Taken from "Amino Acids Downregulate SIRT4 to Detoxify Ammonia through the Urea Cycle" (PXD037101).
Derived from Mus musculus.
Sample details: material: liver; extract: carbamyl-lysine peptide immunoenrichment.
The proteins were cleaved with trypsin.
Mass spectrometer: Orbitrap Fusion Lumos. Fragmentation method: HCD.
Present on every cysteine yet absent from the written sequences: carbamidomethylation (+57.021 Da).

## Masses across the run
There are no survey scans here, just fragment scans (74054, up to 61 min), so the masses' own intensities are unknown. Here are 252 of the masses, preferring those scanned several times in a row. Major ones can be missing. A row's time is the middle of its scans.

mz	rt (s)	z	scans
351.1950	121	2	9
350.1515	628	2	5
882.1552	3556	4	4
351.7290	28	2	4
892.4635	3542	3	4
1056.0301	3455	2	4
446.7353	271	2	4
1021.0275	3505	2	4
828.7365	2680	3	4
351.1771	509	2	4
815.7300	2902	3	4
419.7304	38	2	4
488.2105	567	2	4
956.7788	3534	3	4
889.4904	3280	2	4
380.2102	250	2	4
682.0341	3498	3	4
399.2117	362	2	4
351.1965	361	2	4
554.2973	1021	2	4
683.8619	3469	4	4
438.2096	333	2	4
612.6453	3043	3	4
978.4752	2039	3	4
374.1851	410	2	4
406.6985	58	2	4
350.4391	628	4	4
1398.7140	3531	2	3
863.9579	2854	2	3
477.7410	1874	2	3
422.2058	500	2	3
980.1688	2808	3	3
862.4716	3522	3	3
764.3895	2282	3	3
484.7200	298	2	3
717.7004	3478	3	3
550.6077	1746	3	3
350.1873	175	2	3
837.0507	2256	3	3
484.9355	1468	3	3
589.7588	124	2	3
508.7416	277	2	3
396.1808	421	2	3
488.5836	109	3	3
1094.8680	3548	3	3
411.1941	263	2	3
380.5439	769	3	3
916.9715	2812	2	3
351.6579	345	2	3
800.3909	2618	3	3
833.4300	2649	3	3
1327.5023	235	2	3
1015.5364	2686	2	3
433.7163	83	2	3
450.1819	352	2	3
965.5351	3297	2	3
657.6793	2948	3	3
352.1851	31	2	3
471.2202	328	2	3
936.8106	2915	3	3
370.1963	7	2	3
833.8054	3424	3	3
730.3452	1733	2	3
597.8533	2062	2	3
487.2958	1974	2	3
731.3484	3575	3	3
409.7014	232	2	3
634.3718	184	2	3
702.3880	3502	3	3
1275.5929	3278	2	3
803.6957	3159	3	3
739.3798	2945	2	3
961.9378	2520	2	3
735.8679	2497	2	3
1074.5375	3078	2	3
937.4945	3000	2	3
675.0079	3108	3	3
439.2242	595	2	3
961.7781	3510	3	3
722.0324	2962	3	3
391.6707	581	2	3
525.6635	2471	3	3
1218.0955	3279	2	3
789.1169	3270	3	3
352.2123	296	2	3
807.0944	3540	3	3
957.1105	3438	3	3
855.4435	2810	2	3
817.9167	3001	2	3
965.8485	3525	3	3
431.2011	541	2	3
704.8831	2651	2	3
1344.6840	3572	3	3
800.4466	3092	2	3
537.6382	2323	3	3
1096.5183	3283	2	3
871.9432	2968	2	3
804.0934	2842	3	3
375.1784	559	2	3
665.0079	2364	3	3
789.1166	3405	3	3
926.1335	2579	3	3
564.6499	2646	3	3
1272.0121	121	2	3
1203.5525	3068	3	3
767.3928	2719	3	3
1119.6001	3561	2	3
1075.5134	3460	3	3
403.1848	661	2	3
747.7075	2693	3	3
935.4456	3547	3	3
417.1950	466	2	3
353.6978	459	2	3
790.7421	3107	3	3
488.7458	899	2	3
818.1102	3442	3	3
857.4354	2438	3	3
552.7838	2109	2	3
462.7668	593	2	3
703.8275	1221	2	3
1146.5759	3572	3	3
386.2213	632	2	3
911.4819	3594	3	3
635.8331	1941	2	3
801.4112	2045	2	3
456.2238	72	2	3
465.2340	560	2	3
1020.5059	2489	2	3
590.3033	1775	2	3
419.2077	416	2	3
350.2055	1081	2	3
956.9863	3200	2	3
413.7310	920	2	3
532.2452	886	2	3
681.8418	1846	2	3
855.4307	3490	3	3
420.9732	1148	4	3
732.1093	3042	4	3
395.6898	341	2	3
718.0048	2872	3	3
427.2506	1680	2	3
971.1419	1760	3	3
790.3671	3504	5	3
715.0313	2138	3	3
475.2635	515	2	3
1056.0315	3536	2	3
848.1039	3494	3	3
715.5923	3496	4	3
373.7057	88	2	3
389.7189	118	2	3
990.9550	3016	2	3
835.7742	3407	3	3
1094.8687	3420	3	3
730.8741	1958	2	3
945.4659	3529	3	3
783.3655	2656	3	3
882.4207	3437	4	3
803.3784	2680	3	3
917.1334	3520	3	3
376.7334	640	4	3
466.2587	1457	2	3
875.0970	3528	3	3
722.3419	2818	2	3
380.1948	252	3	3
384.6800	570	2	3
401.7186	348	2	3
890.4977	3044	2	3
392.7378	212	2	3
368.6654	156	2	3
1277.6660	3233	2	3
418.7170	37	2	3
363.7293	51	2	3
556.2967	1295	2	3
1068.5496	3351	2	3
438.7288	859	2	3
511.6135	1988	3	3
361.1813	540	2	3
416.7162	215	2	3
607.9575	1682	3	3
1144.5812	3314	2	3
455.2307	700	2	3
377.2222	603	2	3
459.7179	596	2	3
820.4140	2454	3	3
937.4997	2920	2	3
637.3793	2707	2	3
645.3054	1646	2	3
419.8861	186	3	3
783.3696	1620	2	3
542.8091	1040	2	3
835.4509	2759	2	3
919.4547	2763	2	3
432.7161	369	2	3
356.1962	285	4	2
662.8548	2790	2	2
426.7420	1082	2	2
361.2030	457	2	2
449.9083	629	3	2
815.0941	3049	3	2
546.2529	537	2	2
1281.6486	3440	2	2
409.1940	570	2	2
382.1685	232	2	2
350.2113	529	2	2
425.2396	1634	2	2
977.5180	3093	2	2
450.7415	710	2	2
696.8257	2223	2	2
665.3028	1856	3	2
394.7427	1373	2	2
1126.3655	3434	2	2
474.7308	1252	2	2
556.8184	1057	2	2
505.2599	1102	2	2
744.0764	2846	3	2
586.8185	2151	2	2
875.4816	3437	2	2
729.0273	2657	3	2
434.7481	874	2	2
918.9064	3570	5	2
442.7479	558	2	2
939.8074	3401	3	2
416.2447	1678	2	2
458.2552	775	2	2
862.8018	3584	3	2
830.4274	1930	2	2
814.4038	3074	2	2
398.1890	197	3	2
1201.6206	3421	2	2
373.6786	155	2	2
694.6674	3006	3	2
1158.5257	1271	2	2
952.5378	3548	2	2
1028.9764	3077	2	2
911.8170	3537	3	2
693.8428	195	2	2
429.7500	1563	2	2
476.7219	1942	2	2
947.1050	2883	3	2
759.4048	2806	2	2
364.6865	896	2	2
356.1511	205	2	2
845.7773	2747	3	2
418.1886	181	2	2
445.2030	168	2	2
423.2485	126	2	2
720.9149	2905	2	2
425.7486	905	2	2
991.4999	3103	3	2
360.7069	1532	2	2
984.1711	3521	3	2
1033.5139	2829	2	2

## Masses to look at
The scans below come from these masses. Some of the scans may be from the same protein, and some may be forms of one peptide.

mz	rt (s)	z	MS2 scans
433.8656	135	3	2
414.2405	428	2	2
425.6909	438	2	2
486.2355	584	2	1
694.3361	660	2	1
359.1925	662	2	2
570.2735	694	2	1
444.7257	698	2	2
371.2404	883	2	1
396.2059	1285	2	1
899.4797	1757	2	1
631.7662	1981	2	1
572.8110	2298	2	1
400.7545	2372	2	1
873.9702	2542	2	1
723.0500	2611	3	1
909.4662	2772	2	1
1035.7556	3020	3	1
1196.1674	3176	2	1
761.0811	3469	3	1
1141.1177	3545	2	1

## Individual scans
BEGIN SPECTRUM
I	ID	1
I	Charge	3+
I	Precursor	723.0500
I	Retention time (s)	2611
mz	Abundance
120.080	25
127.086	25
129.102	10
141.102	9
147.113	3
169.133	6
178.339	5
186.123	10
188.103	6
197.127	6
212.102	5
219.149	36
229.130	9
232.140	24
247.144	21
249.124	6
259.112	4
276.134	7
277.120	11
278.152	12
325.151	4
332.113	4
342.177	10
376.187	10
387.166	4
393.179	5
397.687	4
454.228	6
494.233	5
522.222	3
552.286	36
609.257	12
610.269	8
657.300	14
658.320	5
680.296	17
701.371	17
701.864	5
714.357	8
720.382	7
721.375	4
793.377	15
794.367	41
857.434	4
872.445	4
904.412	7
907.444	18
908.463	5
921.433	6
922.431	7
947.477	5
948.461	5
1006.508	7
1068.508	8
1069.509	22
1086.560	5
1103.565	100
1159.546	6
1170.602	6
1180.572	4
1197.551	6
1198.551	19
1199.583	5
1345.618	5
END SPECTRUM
Peptide: none found
Several fragments fit a peptide of similar m/z: VFEFQLASEDMK, 2+, precursor 722.35. Ions: y1 147.113, b2 247.144, y2 278.152, b3 376.187, y3 393.179, y4 522.222, y5 609.257, y6 680.296, y7 793.377, y8 921.433, y9 1068.508, y10 1197.551

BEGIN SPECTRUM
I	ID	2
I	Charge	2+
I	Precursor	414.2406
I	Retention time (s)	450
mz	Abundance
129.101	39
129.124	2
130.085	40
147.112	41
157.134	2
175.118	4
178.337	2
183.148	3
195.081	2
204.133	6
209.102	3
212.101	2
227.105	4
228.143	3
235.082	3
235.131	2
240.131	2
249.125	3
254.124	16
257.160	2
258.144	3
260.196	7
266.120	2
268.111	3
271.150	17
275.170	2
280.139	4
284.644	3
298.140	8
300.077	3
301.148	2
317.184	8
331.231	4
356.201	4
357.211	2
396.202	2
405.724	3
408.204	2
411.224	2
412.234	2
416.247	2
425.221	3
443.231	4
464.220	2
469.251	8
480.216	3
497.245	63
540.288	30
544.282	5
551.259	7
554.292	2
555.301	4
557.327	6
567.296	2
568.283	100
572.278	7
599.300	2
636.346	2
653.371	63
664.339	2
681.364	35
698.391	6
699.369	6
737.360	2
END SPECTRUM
Peptide: NRPEALK
Certainty: 95%
Protein: Methionine-R-sulfoxide reductase B1 (Msrb1, Q9JLC3)
Peak annotations:
129.101  y1-H2O
130.085  y1-NH3
147.112  y1
249.125  b4²⁺
254.124  b2-NH3
260.196  y2
271.150  b2
284.644  b5²⁺
298.140  internal-PEA
331.231  y3
405.724  precursor-NH3²⁺
411.224  internal-PEAL
469.251  a4
480.216  b4-NH3
497.245  b4
540.288  a5
551.259  b5-NH3
557.327  y5
568.283  b5
653.371  a6
664.339  b6-NH3
681.364  b6

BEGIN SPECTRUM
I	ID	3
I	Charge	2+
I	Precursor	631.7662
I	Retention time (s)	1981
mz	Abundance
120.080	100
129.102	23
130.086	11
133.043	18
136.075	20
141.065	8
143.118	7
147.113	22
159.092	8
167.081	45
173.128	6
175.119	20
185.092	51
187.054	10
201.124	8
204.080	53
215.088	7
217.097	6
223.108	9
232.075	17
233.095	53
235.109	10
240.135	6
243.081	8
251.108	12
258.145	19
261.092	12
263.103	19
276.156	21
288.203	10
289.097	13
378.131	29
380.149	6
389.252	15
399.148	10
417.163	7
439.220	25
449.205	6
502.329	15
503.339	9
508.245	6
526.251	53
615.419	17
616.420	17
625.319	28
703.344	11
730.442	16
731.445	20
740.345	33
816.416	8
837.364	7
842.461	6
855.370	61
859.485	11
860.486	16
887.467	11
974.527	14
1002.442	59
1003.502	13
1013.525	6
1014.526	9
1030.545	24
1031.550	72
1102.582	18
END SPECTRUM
Peptide: EMFDDVSYEK
Certainty: 99%
Protein: Endoplasmic reticulum aminopeptidase 1 (Erap1, Q9EQH2)
Peak annotations:
120.080  F immonium
129.102  y1-H2O
130.086  y1-NH3
136.075  Y immonium
147.113  y1
233.095  a2
235.109  internal-FD-CO
243.081  b2-H2O
258.145  y2-H2O
261.092  b2
263.103  internal-FD
276.156  y2
378.131  internal-FDD
417.163  internal-DDVS
439.220  y3
508.245  y4-H2O
526.251  y4
625.319  y5
740.345  y6
837.364  y7-H2O
855.370  y7
1002.442  y8

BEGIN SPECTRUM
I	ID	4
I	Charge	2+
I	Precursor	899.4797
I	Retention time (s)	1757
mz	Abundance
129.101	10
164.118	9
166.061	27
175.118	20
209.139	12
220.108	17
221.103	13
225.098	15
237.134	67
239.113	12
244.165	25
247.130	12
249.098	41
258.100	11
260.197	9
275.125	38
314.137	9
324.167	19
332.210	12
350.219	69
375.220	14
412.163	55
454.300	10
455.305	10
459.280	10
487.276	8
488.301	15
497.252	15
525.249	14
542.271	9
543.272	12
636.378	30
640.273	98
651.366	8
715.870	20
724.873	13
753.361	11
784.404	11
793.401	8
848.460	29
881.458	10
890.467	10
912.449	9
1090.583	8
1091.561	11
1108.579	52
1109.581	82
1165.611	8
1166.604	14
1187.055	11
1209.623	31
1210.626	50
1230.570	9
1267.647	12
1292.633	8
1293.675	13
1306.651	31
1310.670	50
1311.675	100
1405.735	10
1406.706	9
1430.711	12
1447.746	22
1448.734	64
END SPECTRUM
Peptide: VIHHTTPVTSLYCLR selected as M+1
Certainty: 85%
Protein: Alanine--glyoxylate aminotransferase (Agxt, O35423)
Peak annotations:
175.118  y1
332.210  b3-H2O
350.219  b3
459.280  a4
487.276  b4
793.401  y6-H2O
890.467  precursor-NH3²⁺
912.449  y7
1091.561  y9-NH3
1108.579  y9
1109.581  y9 13C
1209.623  y10
1210.626  y10 13C
1310.670  y11
1311.675  y11 13C
1430.711  y12-NH3

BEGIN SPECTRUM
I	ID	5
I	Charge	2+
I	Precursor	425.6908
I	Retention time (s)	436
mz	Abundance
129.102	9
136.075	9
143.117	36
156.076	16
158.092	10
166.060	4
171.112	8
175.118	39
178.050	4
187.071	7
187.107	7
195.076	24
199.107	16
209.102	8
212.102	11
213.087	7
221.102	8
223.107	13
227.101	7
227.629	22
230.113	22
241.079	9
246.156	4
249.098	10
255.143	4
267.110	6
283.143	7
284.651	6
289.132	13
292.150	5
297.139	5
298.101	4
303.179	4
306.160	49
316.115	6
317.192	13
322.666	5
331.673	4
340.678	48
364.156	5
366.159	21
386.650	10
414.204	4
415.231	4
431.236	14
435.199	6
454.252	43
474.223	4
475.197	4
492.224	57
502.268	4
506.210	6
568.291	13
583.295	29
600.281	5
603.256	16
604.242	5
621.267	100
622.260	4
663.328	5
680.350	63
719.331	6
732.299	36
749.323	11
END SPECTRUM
Peptide: TQEGEMR
Certainty: 99%
Protein: Endoplasmic reticulum aminopeptidase 1 (Erap1, Q9EQH2)
Peak annotations:
158.092  y1-NH3
175.118  y1
187.071  internal-EG
212.102  b2-H2O
213.087  b2-NH3
230.113  b2
289.132  y2-NH3
298.101  internal-EGE-H2O
306.160  y2
316.115  internal-EGE
366.159  y6-H2O²⁺
435.199  y3
475.197  y4-NH3
492.224  y4
603.256  y5-H2O
604.242  y5-NH3
621.267  y5
732.299  y6-NH3
749.323  y6

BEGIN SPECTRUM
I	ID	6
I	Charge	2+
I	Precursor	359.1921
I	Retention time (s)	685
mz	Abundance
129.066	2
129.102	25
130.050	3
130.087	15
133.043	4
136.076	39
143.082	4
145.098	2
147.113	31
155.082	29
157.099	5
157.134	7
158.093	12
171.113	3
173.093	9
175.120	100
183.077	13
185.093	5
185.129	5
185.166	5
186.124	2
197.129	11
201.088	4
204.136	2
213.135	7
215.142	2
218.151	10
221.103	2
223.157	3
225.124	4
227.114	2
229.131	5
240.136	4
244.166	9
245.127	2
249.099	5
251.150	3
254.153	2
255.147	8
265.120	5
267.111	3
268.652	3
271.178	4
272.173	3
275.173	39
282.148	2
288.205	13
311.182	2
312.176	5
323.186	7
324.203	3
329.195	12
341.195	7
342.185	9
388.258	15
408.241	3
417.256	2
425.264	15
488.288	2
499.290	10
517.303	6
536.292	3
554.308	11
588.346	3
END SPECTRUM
Peptide: EAELGAK
Certainty: 99%
Protein: a variant or close relative of Polyadenylate-binding protein 1 (Pabpc1, P29341)
Peak annotations:
129.102  y1-H2O
130.087  y1-NH3
147.113  y1
173.093  a2
183.077  b2-H2O
201.088  b2
218.151  y2
275.173  y3
388.258  y4
499.290  y5-H2O
517.303  y5
588.346  y6

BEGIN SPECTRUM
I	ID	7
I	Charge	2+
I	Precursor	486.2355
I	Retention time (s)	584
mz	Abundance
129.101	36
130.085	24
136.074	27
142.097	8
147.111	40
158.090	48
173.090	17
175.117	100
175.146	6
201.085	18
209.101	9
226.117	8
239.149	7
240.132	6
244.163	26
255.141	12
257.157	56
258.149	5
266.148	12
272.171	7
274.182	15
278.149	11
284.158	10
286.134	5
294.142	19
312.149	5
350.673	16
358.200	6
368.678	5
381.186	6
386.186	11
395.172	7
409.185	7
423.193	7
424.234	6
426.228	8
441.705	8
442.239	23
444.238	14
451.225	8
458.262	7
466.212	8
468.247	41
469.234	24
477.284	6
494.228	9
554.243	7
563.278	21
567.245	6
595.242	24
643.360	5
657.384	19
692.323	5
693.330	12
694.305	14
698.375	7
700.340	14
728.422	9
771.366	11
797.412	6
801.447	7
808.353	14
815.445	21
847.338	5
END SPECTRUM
Peptide: AEAHGEVMK
Certainty: 99%
Protein: Family with sequence similarity 98, member C (Fam98c, E9PYD1)
Peak annotations:
129.101  y1-H2O
130.085  y1-NH3
147.111  y1
173.090  a2
201.085  b2
278.149  y2
350.673  y6²⁺
381.186  a4
386.186  y7²⁺
409.185  b4
423.193  internal-HGEV
441.705  y8-H2O²⁺
466.212  b5
563.278  y5
567.245  a6
595.242  b6
694.305  b7
700.340  y6
771.366  y7

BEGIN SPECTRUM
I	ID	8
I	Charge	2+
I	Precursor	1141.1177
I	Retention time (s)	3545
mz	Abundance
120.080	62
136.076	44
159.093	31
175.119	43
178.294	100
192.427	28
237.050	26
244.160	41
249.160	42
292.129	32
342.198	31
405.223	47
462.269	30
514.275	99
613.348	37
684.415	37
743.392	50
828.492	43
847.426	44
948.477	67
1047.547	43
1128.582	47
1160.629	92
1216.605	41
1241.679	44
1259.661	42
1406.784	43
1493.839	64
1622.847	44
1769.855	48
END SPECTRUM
Peptide: VIVAEFESFVLVTAYVPNAGR
Certainty: 99%
Protein: DNA repair nuclease/redox regulator APEX1 (Apex1, P28352)
Peak annotations:
120.080  F immonium
136.076  Y immonium
175.119  y1
514.275  y5
613.348  y6
847.426  y8
948.477  y9
1047.547  y10
1160.629  y11
1241.679  y12-H2O
1406.784  y13
1493.839  y14
1622.847  y15

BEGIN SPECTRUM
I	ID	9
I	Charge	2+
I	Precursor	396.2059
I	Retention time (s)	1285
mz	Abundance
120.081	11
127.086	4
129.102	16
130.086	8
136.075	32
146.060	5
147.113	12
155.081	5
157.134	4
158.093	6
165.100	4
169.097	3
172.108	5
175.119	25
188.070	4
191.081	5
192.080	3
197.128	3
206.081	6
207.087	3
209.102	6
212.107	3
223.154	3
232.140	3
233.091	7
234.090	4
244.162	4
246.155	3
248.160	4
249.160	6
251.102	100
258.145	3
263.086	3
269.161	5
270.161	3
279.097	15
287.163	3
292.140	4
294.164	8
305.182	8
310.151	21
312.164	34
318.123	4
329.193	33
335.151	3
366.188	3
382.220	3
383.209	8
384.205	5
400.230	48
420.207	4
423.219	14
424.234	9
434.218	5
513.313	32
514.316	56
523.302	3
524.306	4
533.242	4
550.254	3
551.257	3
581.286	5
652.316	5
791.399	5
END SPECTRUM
Peptide: DYIAPGR
Certainty: 99%
Protein: Haptoglobin (Hp, Q61646)
Peak annotations:
127.086  internal-PG-CO
136.075  Y immonium
155.081  internal-PG
158.093  y1-NH3
169.097  internal-AP
175.119  y1
232.140  y2
251.102  a2
279.097  b2
312.164  y3-NH3
329.193  y3
382.220  y4-H2O
400.230  y4
513.313  y5
791.399  precursor

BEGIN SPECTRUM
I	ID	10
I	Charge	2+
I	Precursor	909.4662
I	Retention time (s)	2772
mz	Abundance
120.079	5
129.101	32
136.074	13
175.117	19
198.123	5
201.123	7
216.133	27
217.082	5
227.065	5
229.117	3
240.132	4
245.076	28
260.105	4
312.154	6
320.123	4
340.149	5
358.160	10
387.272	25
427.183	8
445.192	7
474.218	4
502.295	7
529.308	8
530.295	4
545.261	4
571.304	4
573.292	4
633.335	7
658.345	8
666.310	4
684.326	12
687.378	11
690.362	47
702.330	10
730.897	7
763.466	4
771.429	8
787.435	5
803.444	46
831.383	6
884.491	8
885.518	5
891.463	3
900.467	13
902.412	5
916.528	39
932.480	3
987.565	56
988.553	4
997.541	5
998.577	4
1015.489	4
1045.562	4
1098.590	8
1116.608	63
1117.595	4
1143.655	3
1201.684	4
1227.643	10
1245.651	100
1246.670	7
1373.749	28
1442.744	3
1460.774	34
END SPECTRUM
Peptide: EDISKEEALLGMDLVR
Certainty: 99%
Protein: Secernin-3 (Scrn3, Q3TMH2)
Peak annotations:
175.117  y1
198.123  internal-SK-H2O
201.123  internal-IS
216.133  internal-SK
217.082  a2
227.065  b2-H2O
229.117  internal-DI
245.076  b2
340.149  b3-H2O
358.160  b3
387.272  y3
427.183  b4-H2O
445.192  b4
474.218  internal-SKEE
502.295  y4
573.292  b5
633.335  y5
684.326  b6-H2O
687.378  y12²⁺
690.362  y6
702.330  b6
730.897  y13²⁺
787.435  y14²⁺
803.444  y7
831.383  b7
900.467  precursor-H2O²⁺
902.412  b8
916.528  y8
987.565  y9
1015.489  b9
1098.590  y10-H2O
1116.608  y10
1227.643  y11-H2O
1245.651  y11
1373.749  y12
1442.744  y13-H2O
1460.774  y13

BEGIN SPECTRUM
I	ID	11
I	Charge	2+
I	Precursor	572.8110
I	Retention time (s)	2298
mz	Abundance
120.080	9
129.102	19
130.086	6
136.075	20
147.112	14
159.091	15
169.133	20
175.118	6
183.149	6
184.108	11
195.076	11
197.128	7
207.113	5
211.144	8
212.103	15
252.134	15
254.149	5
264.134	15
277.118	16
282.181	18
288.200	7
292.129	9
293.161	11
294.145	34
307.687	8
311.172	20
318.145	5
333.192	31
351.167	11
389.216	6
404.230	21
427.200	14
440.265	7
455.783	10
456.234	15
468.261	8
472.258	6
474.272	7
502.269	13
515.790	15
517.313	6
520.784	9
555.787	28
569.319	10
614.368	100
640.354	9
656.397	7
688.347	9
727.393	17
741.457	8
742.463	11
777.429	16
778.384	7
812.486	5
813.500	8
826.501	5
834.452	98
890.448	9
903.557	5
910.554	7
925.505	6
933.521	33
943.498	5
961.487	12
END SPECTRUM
Peptide: NPVGYPLAWK
Certainty: 99%
Protein: Endoplasmic reticulum aminopeptidase 1 (Erap1, Q9EQH2)
Peak annotations:
129.102  y1-H2O
130.086  y1-NH3
136.075  Y immonium
147.112  y1
159.091  W immonium
169.133  internal-PV-CO
183.149  internal-PL-CO
184.108  a2
195.076  b2-NH3
197.128  internal-PV
211.144  internal-PL
212.103  b2
254.149  internal-PVG
282.181  internal-PLA
293.161  b3-H2O
294.145  b3-NH3
307.687  y5²⁺
311.172  b3
318.145  internal-GYP
333.192  y2
351.167  b4-NH3
389.216  y6²⁺
404.230  y3
468.261  internal-PLAW
515.790  y9²⁺
517.313  y4
614.368  y5
777.429  y6
834.452  y7
933.521  y8

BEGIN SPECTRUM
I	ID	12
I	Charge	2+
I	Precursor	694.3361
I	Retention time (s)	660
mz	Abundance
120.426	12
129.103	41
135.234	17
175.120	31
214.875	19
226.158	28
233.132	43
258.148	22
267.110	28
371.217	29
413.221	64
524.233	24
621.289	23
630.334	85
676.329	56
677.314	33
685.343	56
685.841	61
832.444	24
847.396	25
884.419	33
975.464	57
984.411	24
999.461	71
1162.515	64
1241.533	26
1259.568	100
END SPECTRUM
Peptide: KPYDSANAQHEK
Certainty: 99%
Protein: ELMO domain-containing protein 2 (Elmod2, Q8BGF6)
Peak annotations:
129.103  y1-H2O
226.158  b2
258.148  y2-H2O
267.110  internal-HE
371.217  b3-H2O
413.221  y3
621.289  b11²⁺
685.343  precursor-H2O²⁺
685.841  precursor-H2O²⁺ 13C
847.396  b8
884.419  y8
975.464  b9
999.461  y9
1162.515  y10
1241.533  b11
1259.568  y11

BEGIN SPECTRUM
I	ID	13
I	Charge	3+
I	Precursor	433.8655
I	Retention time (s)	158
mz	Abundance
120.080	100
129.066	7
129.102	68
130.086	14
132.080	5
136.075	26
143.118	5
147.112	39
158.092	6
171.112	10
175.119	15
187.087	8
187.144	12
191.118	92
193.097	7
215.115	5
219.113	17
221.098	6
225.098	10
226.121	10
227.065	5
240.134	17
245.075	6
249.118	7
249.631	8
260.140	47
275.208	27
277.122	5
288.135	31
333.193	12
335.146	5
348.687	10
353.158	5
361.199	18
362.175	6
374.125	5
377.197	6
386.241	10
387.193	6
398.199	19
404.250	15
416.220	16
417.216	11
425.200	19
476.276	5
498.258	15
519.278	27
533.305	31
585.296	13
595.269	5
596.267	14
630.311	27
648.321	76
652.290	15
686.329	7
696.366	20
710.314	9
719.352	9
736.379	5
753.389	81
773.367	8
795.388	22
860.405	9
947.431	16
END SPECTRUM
Peptide: SQHSSSTSHWR
Certainty: 90%
Protein: Endoplasmic reticulum aminopeptidase 1 (Erap1, Q9EQH2)
Peak annotations:
158.092  y1-NH3
175.119  y1
249.631  y3²⁺
335.146  b3-H2O
353.158  b3
361.199  y2
387.193  y6²⁺
498.258  y3
585.296  y4
686.329  y5
773.367  y6
860.405  y7
947.431  y8

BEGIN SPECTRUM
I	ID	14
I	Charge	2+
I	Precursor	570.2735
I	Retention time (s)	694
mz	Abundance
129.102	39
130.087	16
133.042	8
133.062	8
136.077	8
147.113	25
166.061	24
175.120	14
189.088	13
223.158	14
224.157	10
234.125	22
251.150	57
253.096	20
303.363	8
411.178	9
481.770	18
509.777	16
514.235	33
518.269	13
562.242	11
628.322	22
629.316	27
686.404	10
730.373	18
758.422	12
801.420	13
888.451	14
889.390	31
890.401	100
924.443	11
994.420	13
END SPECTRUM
Peptide: LHCTPGNGQR
Certainty: 90%
Protein: 2',5'-phosphodiesterase 12 (Pde12, Q3TIU4)
Peak annotations:
133.042  C(cam) immonium
175.120  y1
223.158  a2
251.150  b2
411.178  b3
514.235  y5-NH3
628.322  y6
889.390  y8

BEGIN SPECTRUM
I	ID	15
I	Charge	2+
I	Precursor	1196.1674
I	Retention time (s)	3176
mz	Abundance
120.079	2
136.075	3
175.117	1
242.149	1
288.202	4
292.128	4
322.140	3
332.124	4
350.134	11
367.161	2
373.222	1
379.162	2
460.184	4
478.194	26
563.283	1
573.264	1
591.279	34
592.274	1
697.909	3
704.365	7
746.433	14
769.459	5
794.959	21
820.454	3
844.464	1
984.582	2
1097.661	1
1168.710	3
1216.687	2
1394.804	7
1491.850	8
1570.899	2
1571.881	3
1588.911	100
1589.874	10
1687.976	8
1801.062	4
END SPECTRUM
Peptide: [Acetyl]-GSYQLLVPPPEALSKPLSVPTR
Certainty: 99%
Protein: Alanine--glyoxylate aminotransferase (Agxt, O35423)
Peak annotations:
136.075  Y immonium
175.117  y1
242.149  internal-QL
292.128  internal-YQ
322.140  a3
332.124  b3-H2O
350.134  b3
373.222  y3
379.162  internal-SYQ
460.184  b4-H2O
478.194  b4
563.283  a5
573.264  b5-H2O
591.279  b5
697.909  y13²⁺
704.365  b6
746.433  y14²⁺
769.459  y7
794.959  y15²⁺
984.582  y9
1097.661  y10
1168.710  y11
1394.804  y13
1491.850  y14
1570.899  y15-H2O
1571.881  y15-NH3
1588.911  y15
1687.976  y16
1801.062  y17

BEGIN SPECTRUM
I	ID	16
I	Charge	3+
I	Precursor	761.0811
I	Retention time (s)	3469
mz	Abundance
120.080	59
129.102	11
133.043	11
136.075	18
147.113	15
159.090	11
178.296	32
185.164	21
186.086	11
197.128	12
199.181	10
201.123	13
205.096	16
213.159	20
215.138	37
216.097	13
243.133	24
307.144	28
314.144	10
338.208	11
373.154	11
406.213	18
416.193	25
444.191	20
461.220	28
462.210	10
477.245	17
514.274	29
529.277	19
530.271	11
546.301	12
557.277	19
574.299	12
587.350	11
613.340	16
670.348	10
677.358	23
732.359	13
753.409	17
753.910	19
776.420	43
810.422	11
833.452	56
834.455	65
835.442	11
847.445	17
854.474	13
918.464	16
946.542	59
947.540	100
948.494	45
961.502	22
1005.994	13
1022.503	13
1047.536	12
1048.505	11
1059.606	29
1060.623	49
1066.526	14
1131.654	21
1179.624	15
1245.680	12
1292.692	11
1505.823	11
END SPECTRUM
The same neutral mass as scan 8, in a different charge state. The peaks in common include scan 8's y5, y6, y8 and y9.
Peptide: VIVAEFESFVLVTAYVPNAGR
Certainty: 90%
Protein: DNA repair nuclease/redox regulator APEX1 (Apex1, P28352)
Peak annotations:
120.080  F immonium
136.075  Y immonium
185.164  a2
213.159  b2
514.274  y5
613.340  y6
776.420  y7
847.445  y8
948.494  y9
1022.503  b9
1505.823  b14

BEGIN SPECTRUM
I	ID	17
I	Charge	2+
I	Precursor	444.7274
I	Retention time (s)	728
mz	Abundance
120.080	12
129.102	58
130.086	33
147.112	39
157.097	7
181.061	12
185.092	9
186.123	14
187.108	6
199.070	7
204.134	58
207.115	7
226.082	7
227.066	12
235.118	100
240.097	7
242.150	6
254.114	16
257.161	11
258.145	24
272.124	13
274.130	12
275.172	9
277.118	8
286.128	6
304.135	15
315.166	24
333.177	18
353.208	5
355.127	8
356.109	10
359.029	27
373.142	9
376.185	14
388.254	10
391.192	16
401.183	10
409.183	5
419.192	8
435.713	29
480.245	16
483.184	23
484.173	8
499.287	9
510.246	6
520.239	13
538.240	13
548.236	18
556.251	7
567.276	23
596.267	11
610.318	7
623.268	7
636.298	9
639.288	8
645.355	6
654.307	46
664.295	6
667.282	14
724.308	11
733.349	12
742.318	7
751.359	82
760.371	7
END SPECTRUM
Peptide: QDEQLQK
Certainty: 90%
Protein: Clathrin light chain A (Clta, O08585)
Peak annotations:
129.102  y1-H2O
130.086  y1-NH3
147.112  y1
226.082  b2-H2O
227.066  b2-NH3
257.161  y2-H2O
258.145  y2-NH3
275.172  y2
355.127  b3-H2O
356.109  b3-NH3
388.254  y3
435.713  precursor-H2O²⁺
483.184  b4-H2O
484.173  b4-NH3
499.287  y4-NH3
596.267  b5-H2O
645.355  y5
Probable second peptide in the scan: HPSSFEGK, 2+, precursor 444.71. Ions: y2 204.134, b2 235.118, y3 333.177, b4 409.183, y4 480.245, b5 556.251, y5 567.276, y6 654.307, b7 742.318, y7 751.359

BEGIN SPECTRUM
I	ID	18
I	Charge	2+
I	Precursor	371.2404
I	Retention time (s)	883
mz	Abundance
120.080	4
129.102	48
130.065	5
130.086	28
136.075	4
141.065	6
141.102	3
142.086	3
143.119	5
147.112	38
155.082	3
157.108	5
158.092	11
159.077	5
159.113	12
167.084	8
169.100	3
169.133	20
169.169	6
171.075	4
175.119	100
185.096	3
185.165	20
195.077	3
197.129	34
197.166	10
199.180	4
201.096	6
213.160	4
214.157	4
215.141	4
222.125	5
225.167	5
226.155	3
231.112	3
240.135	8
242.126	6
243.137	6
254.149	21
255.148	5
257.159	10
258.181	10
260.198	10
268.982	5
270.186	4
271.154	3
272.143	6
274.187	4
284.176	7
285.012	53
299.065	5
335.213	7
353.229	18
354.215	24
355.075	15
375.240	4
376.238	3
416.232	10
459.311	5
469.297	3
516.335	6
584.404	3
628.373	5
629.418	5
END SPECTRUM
Peptide: KPGKGVR
Certainty: 25%
Protein: Vomeronasal type-1 receptor (Vmn1r89, A0A2I3BRH8), if the peptide is right
Peak annotations:
157.108  y1-H2O
158.092  y1-NH3
175.119  y1
226.155  b2
257.159  y2-NH3
274.187  y2
459.311  y4
516.335  y5

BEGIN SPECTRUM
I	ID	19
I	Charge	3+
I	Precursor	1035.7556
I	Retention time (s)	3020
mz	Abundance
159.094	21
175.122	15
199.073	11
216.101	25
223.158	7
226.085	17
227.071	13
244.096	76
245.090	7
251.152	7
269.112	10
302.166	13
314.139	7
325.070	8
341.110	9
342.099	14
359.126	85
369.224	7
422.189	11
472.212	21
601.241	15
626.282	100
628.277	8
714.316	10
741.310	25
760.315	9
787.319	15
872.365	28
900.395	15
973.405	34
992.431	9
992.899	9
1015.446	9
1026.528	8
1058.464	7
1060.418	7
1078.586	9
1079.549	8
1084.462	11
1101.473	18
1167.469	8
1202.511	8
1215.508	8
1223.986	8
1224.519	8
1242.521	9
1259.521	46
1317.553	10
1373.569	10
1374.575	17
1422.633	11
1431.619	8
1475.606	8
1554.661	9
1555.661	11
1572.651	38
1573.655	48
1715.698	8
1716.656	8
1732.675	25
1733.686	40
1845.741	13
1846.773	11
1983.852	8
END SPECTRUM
Peptide: EM[Oxidation]FDDVSYEKICPTDGTQTMDGFCSR
Certainty: 90%
Protein: a variant or close relative of Endoplasmic reticulum aminopeptidase 1 (Erap1, Q9EQH2)
Peak annotations:
175.122  y1
314.139  internal-PTD
422.189  y3
472.212  internal-PTDGT
626.282  y5
741.310  y6
872.365  y7
973.405  y8
1101.473  y9
1202.511  y10
1242.521  b10-H2O
1259.521  y11
1373.569  b11
1374.575  y12
1475.606  y13
1554.661  y14-H2O
1555.661  y14-NH3
1572.651  y14
1573.655  y14 13C
1715.698  y15-NH3
1732.675  y15
1733.686  y15 13C
1845.741  y16
1846.773  b15

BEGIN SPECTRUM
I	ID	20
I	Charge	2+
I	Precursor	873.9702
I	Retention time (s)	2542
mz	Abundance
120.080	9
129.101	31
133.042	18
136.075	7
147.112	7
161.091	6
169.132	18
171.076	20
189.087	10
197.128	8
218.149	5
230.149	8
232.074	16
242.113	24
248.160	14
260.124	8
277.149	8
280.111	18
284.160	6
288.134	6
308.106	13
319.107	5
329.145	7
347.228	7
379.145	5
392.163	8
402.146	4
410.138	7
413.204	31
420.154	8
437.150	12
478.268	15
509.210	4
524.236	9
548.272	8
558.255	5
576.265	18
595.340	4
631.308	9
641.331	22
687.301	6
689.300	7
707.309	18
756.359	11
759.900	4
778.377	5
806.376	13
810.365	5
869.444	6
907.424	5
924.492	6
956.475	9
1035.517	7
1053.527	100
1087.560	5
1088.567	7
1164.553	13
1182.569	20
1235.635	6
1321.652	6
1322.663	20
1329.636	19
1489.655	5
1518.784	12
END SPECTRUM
Peptide: TKPVSFYTDITYLAK
Certainty: 90%
Protein: Alanine--glyoxylate aminotransferase (Agxt, O35423)
Peak annotations:
120.080  F immonium
129.101  y1-H2O
136.075  Y immonium
147.112  y1
218.149  y2
230.149  b2
595.340  y5
924.492  b8
1087.560  y9
1088.567  y9 13C
1235.635  b11-H2O
1321.652  y11
Probable second peptide in the scan: TSACFEPSLDYMVTK, 2+, precursor 874.90. Ions: b2 189.087, y2 248.160, b3 260.124, y3 347.228, b4 420.154, y4 478.268, y5 641.331, y6 756.359, y8 956.475, y9 1053.527, y10 1182.569, y11 1329.636, y12 1489.655

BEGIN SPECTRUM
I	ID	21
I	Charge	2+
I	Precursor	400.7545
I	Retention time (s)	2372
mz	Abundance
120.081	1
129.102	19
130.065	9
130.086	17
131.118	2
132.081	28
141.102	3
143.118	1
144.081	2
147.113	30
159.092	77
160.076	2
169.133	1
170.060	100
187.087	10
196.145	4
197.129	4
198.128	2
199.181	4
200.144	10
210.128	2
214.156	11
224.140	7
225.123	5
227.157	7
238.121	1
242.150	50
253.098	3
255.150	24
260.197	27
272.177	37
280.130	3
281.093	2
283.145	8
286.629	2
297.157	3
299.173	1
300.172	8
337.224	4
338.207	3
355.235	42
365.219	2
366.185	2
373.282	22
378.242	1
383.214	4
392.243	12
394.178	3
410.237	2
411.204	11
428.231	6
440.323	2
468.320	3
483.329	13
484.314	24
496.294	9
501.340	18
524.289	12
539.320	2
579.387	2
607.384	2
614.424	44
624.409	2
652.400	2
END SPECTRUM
Peptide: WLAGLLK
Certainty: 50%
Other contenders: WIAGIIK (50%)
The sequence fits with Ile and with Leu.
Protein: MBT domain-containing protein 1 (Mbtd1, Q6P5G3) (or a close relative)
Peak annotations (first sequence):
129.102  y1-H2O
130.086  y1-NH3
147.113  y1
159.092  W immonium
242.150  internal-LAG
260.197  y2
272.177  a2
300.172  b2
355.235  internal-LAGL
373.282  y3
392.243  precursor-NH3²⁺
428.231  b4
484.314  y5-NH3
501.340  y5
614.424  y6

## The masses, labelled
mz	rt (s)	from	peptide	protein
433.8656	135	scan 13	SQHSSSTSHWR	Erap1
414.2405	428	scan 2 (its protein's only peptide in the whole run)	NRPEALK	Msrb1 (rests on one peptide)
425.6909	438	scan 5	TQEGEMR	Erap1
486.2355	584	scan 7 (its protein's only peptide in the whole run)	AEAHGEVMK	Fam98c (rests on one peptide)
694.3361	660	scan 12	KPYDSANAQHEK	Elmod2
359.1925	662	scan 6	EAELGAK	a variant or close relative of Pabpc1
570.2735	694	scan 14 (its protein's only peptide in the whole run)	LHCTPGNGQR	Pde12 (rests on one peptide)
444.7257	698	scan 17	QDEQLQK	Clta
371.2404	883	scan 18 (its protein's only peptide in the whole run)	KPGKGVR (only a guess)	Vmn1r89, if the peptide is right (rests on one peptide)
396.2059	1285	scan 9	DYIAPGR	Hp
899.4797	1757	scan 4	VIHHTTPVTSLYCLR selected as M+1	Agxt
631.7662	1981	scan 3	EMFDDVSYEK	Erap1
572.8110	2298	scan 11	NPVGYPLAWK	Erap1
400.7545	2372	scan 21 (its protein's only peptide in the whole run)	WLAGLLK (I or L uncertain)	Mbtd1 (or a close relative) (rests on one peptide)
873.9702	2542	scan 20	TKPVSFYTDITYLAK	Agxt
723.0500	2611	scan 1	unknown	-
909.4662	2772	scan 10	EDISKEEALLGMDLVR	Scrn3
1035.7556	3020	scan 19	EM[Oxidation]FDDVSYEKICPTDGTQTMDGFCSR	a variant or close relative of Erap1
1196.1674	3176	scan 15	[Acetyl]-GSYQLLVPPPEALSKPLSVPTR	Agxt
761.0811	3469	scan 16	VIVAEFESFVLVTAYVPNAGR	Apex1
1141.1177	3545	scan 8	VIVAEFESFVLVTAYVPNAGR	Apex1

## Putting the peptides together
- Scans 3, 5, 11, 13 and 19: 5 peptides of Endoplasmic reticulum aminopeptidase 1 (Erap1, Q9EQH2) or of its close relatives.
- Scans 4, 15 and 20: 3 peptides of Alanine--glyoxylate aminotransferase (Agxt, O35423). These scans cover residues 24-45, 257-271 and 281-295 of its 414 residues.